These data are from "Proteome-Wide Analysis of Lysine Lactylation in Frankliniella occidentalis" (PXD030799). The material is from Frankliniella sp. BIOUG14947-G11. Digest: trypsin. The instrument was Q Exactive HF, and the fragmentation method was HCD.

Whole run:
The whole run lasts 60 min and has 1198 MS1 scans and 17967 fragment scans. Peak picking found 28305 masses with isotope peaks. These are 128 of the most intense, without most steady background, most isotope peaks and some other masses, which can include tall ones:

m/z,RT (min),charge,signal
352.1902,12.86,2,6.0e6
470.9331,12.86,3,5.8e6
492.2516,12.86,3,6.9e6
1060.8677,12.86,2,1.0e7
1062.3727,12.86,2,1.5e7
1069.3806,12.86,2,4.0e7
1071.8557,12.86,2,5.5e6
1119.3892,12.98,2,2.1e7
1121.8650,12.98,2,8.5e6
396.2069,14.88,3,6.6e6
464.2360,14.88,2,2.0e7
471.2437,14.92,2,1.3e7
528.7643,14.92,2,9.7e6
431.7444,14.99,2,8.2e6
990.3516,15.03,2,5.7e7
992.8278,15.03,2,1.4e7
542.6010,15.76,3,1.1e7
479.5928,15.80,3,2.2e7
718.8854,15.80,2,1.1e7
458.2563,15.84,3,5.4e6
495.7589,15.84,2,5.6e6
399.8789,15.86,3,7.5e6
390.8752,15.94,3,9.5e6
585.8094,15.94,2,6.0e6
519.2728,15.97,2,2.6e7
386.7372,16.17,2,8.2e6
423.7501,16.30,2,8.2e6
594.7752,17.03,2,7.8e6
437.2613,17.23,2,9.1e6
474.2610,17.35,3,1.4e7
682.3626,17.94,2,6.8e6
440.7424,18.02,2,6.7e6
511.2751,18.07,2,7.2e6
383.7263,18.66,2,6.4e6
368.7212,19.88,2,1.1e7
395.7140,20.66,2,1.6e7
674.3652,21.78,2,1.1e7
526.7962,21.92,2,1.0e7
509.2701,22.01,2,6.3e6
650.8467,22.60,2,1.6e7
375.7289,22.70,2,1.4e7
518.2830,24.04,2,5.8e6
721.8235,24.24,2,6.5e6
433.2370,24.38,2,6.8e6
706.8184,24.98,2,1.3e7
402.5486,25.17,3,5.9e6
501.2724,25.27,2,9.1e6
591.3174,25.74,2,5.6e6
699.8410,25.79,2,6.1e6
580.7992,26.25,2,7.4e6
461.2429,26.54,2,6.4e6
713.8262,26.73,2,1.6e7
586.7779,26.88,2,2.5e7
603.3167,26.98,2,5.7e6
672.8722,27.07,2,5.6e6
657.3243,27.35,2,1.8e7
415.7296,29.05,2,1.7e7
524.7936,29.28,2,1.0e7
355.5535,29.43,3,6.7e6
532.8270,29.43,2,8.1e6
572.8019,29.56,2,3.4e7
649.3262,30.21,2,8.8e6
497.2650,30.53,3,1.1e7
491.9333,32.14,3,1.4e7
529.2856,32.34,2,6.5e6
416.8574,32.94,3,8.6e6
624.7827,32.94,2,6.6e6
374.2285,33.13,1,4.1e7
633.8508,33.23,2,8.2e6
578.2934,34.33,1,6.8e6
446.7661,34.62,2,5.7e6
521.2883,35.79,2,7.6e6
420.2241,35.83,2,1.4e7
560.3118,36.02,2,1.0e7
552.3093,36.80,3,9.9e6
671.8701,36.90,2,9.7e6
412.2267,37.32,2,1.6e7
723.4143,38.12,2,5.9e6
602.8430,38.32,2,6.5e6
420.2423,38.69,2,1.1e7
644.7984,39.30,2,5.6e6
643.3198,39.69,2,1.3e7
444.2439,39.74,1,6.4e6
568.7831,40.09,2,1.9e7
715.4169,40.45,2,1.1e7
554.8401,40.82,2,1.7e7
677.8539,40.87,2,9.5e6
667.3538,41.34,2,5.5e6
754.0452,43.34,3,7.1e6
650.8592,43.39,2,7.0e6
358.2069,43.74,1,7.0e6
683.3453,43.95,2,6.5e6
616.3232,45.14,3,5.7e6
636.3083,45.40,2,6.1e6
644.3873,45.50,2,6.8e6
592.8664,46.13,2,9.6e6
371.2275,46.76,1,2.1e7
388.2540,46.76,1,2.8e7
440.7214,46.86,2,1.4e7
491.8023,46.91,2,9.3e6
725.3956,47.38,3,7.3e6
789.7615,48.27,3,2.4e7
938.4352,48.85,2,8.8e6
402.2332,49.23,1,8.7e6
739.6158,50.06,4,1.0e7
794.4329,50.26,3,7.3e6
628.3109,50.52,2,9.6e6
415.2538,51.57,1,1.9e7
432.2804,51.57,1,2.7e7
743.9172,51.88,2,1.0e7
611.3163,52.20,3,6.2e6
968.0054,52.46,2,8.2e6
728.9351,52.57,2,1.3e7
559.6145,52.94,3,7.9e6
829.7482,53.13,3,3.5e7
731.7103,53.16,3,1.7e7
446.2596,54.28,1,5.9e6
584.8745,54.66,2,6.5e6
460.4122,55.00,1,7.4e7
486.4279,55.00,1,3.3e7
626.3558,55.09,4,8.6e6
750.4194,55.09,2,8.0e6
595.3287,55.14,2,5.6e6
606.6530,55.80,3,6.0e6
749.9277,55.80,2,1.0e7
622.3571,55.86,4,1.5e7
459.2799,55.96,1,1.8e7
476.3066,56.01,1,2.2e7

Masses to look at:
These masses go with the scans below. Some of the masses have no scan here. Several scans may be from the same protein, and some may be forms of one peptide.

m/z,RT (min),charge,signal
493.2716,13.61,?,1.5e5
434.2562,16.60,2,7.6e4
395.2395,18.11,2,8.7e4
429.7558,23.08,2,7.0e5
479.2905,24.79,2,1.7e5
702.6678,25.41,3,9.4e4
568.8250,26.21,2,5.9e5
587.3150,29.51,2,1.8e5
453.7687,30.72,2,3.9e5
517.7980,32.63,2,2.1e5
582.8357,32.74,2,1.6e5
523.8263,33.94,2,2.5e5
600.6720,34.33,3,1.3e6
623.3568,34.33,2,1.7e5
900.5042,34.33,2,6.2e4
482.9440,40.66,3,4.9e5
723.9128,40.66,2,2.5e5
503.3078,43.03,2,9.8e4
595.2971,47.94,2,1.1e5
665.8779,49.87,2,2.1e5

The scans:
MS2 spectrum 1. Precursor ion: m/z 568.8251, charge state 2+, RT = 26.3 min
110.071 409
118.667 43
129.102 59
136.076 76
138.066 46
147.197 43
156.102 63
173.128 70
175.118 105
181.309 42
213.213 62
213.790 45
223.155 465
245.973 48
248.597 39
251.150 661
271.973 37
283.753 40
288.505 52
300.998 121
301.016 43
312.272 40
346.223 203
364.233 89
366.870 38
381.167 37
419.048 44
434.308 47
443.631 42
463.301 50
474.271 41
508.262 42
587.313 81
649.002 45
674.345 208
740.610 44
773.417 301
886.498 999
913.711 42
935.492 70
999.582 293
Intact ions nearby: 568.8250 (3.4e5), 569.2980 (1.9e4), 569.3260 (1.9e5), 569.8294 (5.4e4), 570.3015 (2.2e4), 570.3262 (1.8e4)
Shortlist:
1. HLLVSPK(+72.02)DR: 85%
From: Actin-related protein 10 (LOC113203577, A0A6J1S4L7, Frankliniella occidentalis)
Labelled peaks: 110.071 is Imm-H, 175.118 is y_1, 223.155 is a_2, 251.150 is b_2, 346.223 is b_3-H2O, 364.233 is b_3, 463.301 is b_4, 587.313 is y_4, 674.345 is y_5, 773.417 is y_6, 886.498 is y_7, 999.582 is y_8

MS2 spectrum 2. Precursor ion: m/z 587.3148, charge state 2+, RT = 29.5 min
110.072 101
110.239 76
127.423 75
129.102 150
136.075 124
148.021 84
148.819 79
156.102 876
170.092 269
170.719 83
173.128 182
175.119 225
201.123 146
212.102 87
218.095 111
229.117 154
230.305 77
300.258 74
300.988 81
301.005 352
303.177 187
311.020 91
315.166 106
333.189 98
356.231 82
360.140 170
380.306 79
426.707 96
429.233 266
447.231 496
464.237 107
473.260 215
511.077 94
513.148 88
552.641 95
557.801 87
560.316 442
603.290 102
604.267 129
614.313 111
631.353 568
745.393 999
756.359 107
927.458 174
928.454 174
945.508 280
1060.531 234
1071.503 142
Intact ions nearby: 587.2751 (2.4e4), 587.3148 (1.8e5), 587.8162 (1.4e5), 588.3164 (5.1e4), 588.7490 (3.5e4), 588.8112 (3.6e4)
Shortlist:
1. LDK(+72.02)NAINSAR: 90%
From: pectin lyase (KUF71_018746, A0AAE1GSY8, Frankliniella fusca)
Labelled peaks: 175.119 is y_1, 201.123 is a_2, 229.117 is b_2, 315.166 is int(K(+72.02)N), 333.189 is y_3, 429.233 is b_3, 447.231 is y_4, 473.260 is y_8++, 560.316 is y_5, 614.313 is b_5, 631.353 is y_6, 745.393 is y_7, 945.508 is y_8, 1060.531 is y_9

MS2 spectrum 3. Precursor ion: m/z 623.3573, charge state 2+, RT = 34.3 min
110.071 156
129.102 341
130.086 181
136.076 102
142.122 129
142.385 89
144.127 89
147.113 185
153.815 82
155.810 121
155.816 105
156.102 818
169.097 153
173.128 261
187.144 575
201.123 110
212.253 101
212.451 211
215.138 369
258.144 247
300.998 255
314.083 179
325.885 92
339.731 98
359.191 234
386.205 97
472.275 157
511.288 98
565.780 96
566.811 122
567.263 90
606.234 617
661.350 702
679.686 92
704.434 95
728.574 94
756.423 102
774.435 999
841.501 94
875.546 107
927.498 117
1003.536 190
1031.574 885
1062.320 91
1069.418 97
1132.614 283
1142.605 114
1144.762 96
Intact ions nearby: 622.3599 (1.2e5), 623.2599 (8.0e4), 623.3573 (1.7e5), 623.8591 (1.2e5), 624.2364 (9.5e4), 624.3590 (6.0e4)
Shortlist:
1. ITGK(+72.02)LSNAIEK: 90%
From: Cullin-associated NEDD8-dissociated protein 1 isoform X1 (LOC113207395, A0A6J1SMH7, Frankliniella occidentalis)
Labelled peaks: 129.102 is y_1-H2O, 130.086 is y_1-NH3, 147.113 is y_1, 173.128 is int(LS-CO), 187.144 is a_2, 201.123 is int(LS), 215.138 is b_2, 258.144 is y_2-H2O, 359.191 is int(TGK(+72.02)), 386.205 is int(LSNA), 472.275 is b_4, 566.811 is y_10++, 661.350 is y_6, 756.423 is y_7-H2O, 774.435 is y_7, 1031.574 is y_9, 1132.614 is y_10

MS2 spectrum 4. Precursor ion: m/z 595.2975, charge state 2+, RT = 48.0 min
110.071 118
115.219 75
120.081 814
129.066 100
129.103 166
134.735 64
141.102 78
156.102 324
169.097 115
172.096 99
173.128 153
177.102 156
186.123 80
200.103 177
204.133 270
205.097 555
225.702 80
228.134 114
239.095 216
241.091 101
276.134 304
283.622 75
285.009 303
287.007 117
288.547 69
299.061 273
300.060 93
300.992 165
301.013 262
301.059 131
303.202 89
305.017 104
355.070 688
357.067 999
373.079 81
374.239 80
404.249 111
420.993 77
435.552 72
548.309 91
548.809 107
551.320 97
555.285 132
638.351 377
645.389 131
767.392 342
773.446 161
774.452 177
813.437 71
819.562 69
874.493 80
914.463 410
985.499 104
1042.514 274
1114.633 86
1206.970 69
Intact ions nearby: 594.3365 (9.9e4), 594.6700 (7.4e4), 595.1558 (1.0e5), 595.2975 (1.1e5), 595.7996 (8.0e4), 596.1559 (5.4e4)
Shortlist:
1. FGAFESFK(+72.02)GK: 90%
From: Citrate transport protein (LOC113210934, A0A9C6TZT0, Frankliniella occidentalis)
Labelled peaks: 120.081 is Imm-F, 129.103 is y_1-H2O, 177.102 is a_2, 186.123 is y_2-H2O, 204.133 is y_2, 205.097 is b_2, 276.134 is b_3, 404.249 is y_3, 551.320 is y_4, 638.351 is y_5, 767.392 is y_6, 914.463 is y_7, 985.499 is y_8, 1042.514 is y_9

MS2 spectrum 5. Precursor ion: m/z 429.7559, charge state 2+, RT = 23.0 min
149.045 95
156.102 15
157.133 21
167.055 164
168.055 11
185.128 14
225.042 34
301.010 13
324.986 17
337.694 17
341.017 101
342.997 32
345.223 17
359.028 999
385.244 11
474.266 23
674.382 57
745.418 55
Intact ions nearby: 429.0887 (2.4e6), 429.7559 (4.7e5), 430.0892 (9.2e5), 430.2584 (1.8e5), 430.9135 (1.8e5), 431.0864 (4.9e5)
Shortlist:
1. LAK(+72.02)EGIR: 40%
From: NADPH--cytochrome P450 reductase (LOC113201764, A0A6J1RQR8, Frankliniella occidentalis), if the peptide is right
Labelled peaks: 157.133 is a_2, 185.128 is b_2, 337.694 is y_5++, 345.223 is y_3, 385.244 is b_3, 474.266 is y_4, 674.382 is y_5, 745.418 is y_6

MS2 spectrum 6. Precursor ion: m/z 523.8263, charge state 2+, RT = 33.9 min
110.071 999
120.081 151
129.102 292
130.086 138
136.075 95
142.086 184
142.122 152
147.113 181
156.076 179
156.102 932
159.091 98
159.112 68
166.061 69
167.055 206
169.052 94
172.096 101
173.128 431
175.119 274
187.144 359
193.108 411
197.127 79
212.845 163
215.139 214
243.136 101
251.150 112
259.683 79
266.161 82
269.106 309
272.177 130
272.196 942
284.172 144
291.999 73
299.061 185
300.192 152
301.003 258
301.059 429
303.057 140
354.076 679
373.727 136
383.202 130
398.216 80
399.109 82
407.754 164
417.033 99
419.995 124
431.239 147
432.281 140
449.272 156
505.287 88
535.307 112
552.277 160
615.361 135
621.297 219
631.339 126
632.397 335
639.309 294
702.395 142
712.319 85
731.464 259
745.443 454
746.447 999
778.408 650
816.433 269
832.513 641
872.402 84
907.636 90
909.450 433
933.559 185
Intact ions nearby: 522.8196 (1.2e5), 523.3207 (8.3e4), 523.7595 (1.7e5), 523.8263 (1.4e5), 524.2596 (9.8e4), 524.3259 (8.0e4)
Shortlist:
1. LTTVK(+72.02)ALTK: 90%
From: Cullin-associated NEDD8-dissociated protein 1 isoform X1 (LOC113207395, A0A6J1SMH7, Frankliniella occidentalis)
Labelled peaks: 129.102 is y_1-H2O, 130.086 is y_1-NH3, 147.113 is y_1, 187.144 is a_2, 197.127 is b_2-H2O, 215.139 is b_2, 407.754 is y_7-H2O++, 432.281 is y_4, 632.397 is y_5, 731.464 is y_6, 832.513 is y_7, 933.559 is y_8

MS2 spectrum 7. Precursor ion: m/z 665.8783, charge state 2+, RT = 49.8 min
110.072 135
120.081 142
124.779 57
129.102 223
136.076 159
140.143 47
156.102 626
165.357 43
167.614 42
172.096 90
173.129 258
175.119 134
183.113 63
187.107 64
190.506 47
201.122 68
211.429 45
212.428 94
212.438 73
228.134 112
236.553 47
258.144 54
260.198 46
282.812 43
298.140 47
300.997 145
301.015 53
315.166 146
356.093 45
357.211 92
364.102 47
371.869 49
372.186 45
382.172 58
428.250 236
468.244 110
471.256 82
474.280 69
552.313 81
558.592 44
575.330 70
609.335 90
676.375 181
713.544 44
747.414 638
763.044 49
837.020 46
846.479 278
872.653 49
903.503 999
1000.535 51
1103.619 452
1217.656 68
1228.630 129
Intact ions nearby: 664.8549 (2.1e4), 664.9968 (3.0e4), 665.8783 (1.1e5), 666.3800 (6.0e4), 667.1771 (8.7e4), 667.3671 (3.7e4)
Shortlist:
1. INK(+72.02)GVATTWLR: 90%
From: NADPH--cytochrome P450 reductase (LOC113201764, A0A6J1RQR8, Frankliniella occidentalis)
Labelled peaks: 175.119 is y_1, 228.134 is b_2, 258.144 is int(K(+72.02)G), 315.166 is int(NK(+72.02)), 357.211 is int(K(+72.02)GV), 372.186 is int(NK(+72.02)G), 428.250 is b_3, 468.244 is b_4-NH3, 471.256 is int(NK(+72.02)GV), 474.280 is y_3, 552.313 is y_9++, 575.330 is y_4, 609.335 is y_10++, 676.375 is y_5, 747.414 is y_6, 846.479 is y_7, 903.503 is y_8, 1103.619 is y_9, 1217.656 is y_10

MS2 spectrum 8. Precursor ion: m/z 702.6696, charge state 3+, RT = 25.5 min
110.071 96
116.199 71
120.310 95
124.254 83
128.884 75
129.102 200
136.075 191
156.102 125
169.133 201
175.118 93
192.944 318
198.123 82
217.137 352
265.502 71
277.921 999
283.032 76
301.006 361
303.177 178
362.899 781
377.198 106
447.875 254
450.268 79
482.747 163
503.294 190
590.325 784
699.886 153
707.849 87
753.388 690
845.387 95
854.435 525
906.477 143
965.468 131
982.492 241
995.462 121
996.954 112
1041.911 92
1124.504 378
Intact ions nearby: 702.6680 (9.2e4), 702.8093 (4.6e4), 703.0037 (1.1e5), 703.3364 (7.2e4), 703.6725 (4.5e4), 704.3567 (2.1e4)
Shortlist:
1. LMQTHPDTAEQTYSK(+72.02)QR: 90%
From: Spectrin alpha chain isoform X1 (LOC113212330, A0A9C6U4H2, Frankliniella occidentalis)
Labelled peaks: 110.071 is Imm-H, 136.075 is Imm-Y, 175.118 is y_1, 217.137 is a_2, 303.177 is y_2, 377.198 is y_5++, 482.747 is y_7-H2O++, 503.294 is y_3, 590.325 is y_4, 753.388 is y_5, 854.435 is y_6, 965.468 is y_7-NH3, 982.492 is y_7, 995.462 is b_9, 996.954 is y_16++, 1124.504 is b_10

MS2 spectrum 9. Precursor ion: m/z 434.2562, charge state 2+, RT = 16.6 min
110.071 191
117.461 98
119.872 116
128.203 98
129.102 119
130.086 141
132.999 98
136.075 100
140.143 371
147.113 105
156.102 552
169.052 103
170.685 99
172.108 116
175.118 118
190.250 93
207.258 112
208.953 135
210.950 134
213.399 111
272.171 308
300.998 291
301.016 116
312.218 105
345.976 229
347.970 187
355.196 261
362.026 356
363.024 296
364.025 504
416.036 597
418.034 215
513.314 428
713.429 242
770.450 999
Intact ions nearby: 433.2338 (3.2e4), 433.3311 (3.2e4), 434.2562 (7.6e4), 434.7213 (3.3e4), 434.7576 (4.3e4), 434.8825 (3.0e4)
Shortlist:
1. PGK(+72.02)IQPR: 90%
From: NADH dehydrogenase [ubiquinone] 1 alpha subcomplex subunit 7 (LOC113208296, A0A6J1SJ98, Frankliniella occidentalis)
Labelled peaks: 175.118 is y_1, 272.171 is y_2, 355.196 is b_3, 513.314 is y_4, 713.429 is y_5, 770.450 is y_6

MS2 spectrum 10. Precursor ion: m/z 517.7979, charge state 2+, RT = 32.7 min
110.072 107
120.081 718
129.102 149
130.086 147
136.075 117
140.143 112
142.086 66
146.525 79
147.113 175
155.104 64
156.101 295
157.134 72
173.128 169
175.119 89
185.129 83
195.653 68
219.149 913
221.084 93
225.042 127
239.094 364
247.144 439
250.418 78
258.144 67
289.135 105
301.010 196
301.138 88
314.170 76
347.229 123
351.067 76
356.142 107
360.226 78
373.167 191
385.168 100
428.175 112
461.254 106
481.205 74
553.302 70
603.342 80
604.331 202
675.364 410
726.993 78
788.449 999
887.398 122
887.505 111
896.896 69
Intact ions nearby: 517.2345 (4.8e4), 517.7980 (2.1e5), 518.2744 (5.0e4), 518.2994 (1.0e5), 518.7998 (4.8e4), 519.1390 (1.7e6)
Shortlist:
1. FVLAEQK(+72.02)K: 90%
From: Fructose-1,6-bisphosphatase isozyme 2 (LOC113204097, A0A9C6TXY3, Frankliniella occidentalis)
Labelled peaks: 120.081 is Imm-F, 129.102 is y_1-H2O, 130.086 is y_1-NH3, 147.113 is y_1, 157.134 is int(LA-CO), 185.129 is int(LA), 219.149 is a_2, 247.144 is b_2, 314.170 is int(LAE), 347.229 is y_2, 360.226 is b_3, 604.331 is y_4, 675.364 is y_5, 788.449 is y_6

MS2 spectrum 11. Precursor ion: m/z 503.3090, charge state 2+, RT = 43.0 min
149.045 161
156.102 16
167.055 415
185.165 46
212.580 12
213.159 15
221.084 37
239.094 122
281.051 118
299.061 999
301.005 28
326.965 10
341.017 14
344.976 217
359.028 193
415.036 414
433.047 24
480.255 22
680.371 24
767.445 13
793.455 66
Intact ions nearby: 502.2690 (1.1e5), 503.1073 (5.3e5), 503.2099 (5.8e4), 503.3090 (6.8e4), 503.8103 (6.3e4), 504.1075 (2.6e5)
Shortlist:
1. IVLK(+72.02)SAFR: 40%
From: cAMP-dependent protein kinase type II regulatory subunit (LOC113211443, A0A6J1T1W7, Frankliniella occidentalis), if the peptide is right
Labelled peaks: 185.165 is a_2, 213.159 is b_2, 480.255 is y_4, 680.371 is y_5, 793.455 is y_6

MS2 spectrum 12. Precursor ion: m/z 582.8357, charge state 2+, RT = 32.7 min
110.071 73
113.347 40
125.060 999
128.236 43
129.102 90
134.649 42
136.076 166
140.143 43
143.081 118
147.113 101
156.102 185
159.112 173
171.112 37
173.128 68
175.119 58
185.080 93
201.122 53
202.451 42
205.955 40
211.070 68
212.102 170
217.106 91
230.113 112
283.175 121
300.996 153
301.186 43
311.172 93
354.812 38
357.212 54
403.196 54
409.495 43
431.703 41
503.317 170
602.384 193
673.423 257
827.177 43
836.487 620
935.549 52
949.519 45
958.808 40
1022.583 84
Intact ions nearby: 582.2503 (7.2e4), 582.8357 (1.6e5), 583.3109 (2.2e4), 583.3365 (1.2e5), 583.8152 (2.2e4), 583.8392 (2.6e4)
Shortlist:
1. AASVYAVGK(+72.02)VK: 90%
From: cAMP-dependent protein kinase type II regulatory subunit (LOC113211443, A0A6J1T1W7, Frankliniella occidentalis)
Labelled peaks: 129.102 is y_1-H2O, 136.076 is Imm-Y, 143.081 is b_2, 147.113 is y_1, 171.112 is int(AV), 212.102 is b_3-H2O, 230.113 is b_3, 311.172 is b_4-H2O, 357.212 is int(VGK(+72.02)), 503.317 is y_4, 602.384 is y_5, 673.423 is y_6, 836.487 is y_7, 935.549 is y_8, 1022.583 is y_9

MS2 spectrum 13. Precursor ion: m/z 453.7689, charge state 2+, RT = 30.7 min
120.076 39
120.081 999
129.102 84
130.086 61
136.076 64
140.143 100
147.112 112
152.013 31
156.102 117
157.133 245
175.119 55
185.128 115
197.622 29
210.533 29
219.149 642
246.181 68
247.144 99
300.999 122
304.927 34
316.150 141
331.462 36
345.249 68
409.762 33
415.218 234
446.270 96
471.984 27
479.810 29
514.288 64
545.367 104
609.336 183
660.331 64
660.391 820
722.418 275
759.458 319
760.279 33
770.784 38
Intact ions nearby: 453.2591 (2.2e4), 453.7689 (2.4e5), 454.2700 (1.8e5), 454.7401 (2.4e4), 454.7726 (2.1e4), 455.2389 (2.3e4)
Shortlist:
1. FVDK(+72.02)VVK: 90%
From: Thioredoxin, mitochondrial (LOC113206015, A0A6J1SED9, Frankliniella occidentalis)
Labelled peaks: 120.081 is Imm-F, 129.102 is y_1-H2O, 130.086 is y_1-NH3, 147.112 is y_1, 219.149 is a_2, 246.181 is y_2, 247.144 is b_2, 316.150 is int(DK(+72.02)), 345.249 is y_3, 415.218 is int(VDK(+72.02)), 514.288 is int(VDK(+72.02)V), 545.367 is y_4, 660.391 is y_5, 759.458 is y_6

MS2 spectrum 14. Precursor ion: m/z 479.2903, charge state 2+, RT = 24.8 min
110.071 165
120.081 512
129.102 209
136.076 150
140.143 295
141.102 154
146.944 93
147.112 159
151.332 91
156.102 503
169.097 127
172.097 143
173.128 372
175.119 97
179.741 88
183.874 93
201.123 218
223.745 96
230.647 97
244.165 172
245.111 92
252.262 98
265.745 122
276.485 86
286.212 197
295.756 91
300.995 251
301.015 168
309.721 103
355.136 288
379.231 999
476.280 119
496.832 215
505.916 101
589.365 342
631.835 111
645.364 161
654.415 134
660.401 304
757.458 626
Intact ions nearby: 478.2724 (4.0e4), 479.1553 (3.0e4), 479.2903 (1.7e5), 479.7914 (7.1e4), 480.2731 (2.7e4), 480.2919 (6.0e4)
Shortlist:
1. VTPALK(+72.02)TR: 90%
From: Uncharacterized protein LOC113213289 (LOC113213289, A0A9C6U697, Frankliniella occidentalis)
Labelled peaks: 173.128 is a_2, 175.119 is y_1, 201.123 is b_2, 379.231 is y_6++, 476.280 is y_3, 589.365 is y_4, 660.401 is y_5, 757.458 is y_6

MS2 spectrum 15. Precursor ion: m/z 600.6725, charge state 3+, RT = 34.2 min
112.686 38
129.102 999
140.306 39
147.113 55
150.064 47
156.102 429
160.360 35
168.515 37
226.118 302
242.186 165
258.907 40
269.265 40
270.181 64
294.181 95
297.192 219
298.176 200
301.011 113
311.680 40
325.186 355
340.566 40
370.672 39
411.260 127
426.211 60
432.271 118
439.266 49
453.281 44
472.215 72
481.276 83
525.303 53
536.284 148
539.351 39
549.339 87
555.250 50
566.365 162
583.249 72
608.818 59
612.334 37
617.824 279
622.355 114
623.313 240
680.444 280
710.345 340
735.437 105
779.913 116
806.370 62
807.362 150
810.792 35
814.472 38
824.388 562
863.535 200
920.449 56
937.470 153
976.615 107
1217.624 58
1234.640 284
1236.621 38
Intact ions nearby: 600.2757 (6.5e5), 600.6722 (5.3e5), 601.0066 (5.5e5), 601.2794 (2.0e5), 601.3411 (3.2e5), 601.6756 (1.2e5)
Shortlist:
1. LKPGAVPK(+72.02)INSSGGQFK: 90%
From: Muscle-specific protein 20 (LOC113213987, A0A6J1T7Z0, Frankliniella occidentalis)
Labelled peaks: 129.102 is y_1-H2O, 147.113 is y_1, 226.118 is int(PGA), 242.186 is b_2, 270.181 is int(PK(+72.02)-CO), 294.181 is y_2, 298.176 is int(PK(+72.02)), 325.186 is int(PGAV), 411.260 is int(PK(+72.02)I), 432.271 is b_8++, 525.303 is int(PK(+72.02)IN), 536.284 is y_5, 549.339 is b_6-NH3, 566.365 is b_6, 608.818 is y_11-H2O++, 612.334 is int(PK(+72.02)INS), 617.824 is y_11++, 622.355 is int(PGAVPK(+72.02)), 623.313 is y_6, 710.345 is y_7, 779.913 is y_15++, 806.370 is y_8-H2O, 807.362 is y_8-NH3, 824.388 is y_8, 863.535 is b_8, 920.449 is y_9-NH3, 937.470 is y_9, 976.615 is b_9, 1217.624 is y_11-NH3, 1234.640 is y_11

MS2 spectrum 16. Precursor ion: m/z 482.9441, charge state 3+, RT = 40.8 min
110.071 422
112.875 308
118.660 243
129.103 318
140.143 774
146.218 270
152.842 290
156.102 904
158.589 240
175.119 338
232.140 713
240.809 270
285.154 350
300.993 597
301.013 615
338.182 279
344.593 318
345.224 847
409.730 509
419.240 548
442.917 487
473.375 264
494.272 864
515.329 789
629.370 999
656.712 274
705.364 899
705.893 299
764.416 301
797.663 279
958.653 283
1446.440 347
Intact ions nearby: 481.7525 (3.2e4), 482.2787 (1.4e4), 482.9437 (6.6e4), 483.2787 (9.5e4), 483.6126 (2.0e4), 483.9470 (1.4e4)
Shortlist:
1. HK(+72.02)VGPNLNGLIGR: 90%
From: Cytochrome c (LOC113208217, A0A6J1SQZ1, Frankliniella occidentalis)
Labelled peaks: 110.071 is Imm-H, 175.119 is y_1, 232.140 is y_2, 285.154 is int(LNG), 338.182 is b_2, 345.224 is y_3, 409.730 is b_7++, 419.240 is b_3-H2O, 494.272 is b_4, 515.329 is y_5, 629.370 is y_6, 705.364 is b_6

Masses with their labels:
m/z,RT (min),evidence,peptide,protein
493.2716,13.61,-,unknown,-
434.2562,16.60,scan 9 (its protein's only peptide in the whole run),PGK(+72.02)IQPR,NADH dehydrogenase [ubiquinone] 1 alpha subcomplex subunit 7 (A0A6J1SJ98) (rests on one peptide)
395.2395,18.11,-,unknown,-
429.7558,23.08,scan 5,LAK(+72.02)EGIR (only a guess),"NADPH--cytochrome P450 reductase (A0A6J1RQR8), if the peptide is right"
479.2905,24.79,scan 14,VTPALK(+72.02)TR,Uncharacterized protein LOC113213289 (A0A9C6U697)
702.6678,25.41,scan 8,LMQTHPDTAEQTYSK(+72.02)QR,Spectrin alpha chain isoform X1 (A0A9C6U4H2)
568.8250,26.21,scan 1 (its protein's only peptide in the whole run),HLLVSPK(+72.02)DR,Actin-related protein 10 (A0A6J1S4L7) (rests on one peptide)
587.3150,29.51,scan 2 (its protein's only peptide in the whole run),LDK(+72.02)NAINSAR,pectin lyase (A0AAE1GSY8) (rests on one peptide)
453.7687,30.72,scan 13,FVDK(+72.02)VVK,"Thioredoxin, mitochondrial (A0A6J1SED9)"
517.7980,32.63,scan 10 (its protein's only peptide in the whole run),FVLAEQK(+72.02)K,"Fructose-1,6-bisphosphatase isozyme 2 (A0A9C6TXY3) (rests on one peptide)"
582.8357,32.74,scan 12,AASVYAVGK(+72.02)VK,cAMP-dependent protein kinase type II regulatory subunit (A0A6J1T1W7)
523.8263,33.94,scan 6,LTTVK(+72.02)ALTK,Cullin-associated NEDD8-dissociated protein 1 isoform X1 (A0A6J1SMH7)
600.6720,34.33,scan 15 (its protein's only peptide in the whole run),LKPGAVPK(+72.02)INSSGGQFK,Muscle-specific protein 20 (A0A6J1T7Z0) (rests on one peptide)
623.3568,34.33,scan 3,ITGK(+72.02)LSNAIEK,Cullin-associated NEDD8-dissociated protein 1 isoform X1 (A0A6J1SMH7)
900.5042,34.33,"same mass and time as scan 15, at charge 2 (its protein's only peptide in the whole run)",LKPGAVPK(+72.02)INSSGGQFK,Muscle-specific protein 20 (A0A6J1T7Z0) (rests on one peptide)
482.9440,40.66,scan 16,HK(+72.02)VGPNLNGLIGR,Cytochrome c (A0A6J1SQZ1)
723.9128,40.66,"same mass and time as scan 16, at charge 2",HK(+72.02)VGPNLNGLIGR,Cytochrome c (A0A6J1SQZ1)
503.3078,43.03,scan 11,IVLK(+72.02)SAFR (only a guess),"cAMP-dependent protein kinase type II regulatory subunit (A0A6J1T1W7), if the peptide is right"
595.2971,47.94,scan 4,FGAFESFK(+72.02)GK,Citrate transport protein (A0A9C6TZT0)
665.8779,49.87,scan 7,INK(+72.02)GVATTWLR,NADPH--cytochrome P450 reductase (A0A6J1RQR8)

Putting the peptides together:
- Scans 3 and 6: 2 peptides of Cullin-associated NEDD8-dissociated protein 1 isoform X1 (LOC113207395, A0A6J1SMH7, Frankliniella occidentalis). These scans cover residues 132-142 and 622-630 of its 1269 residues.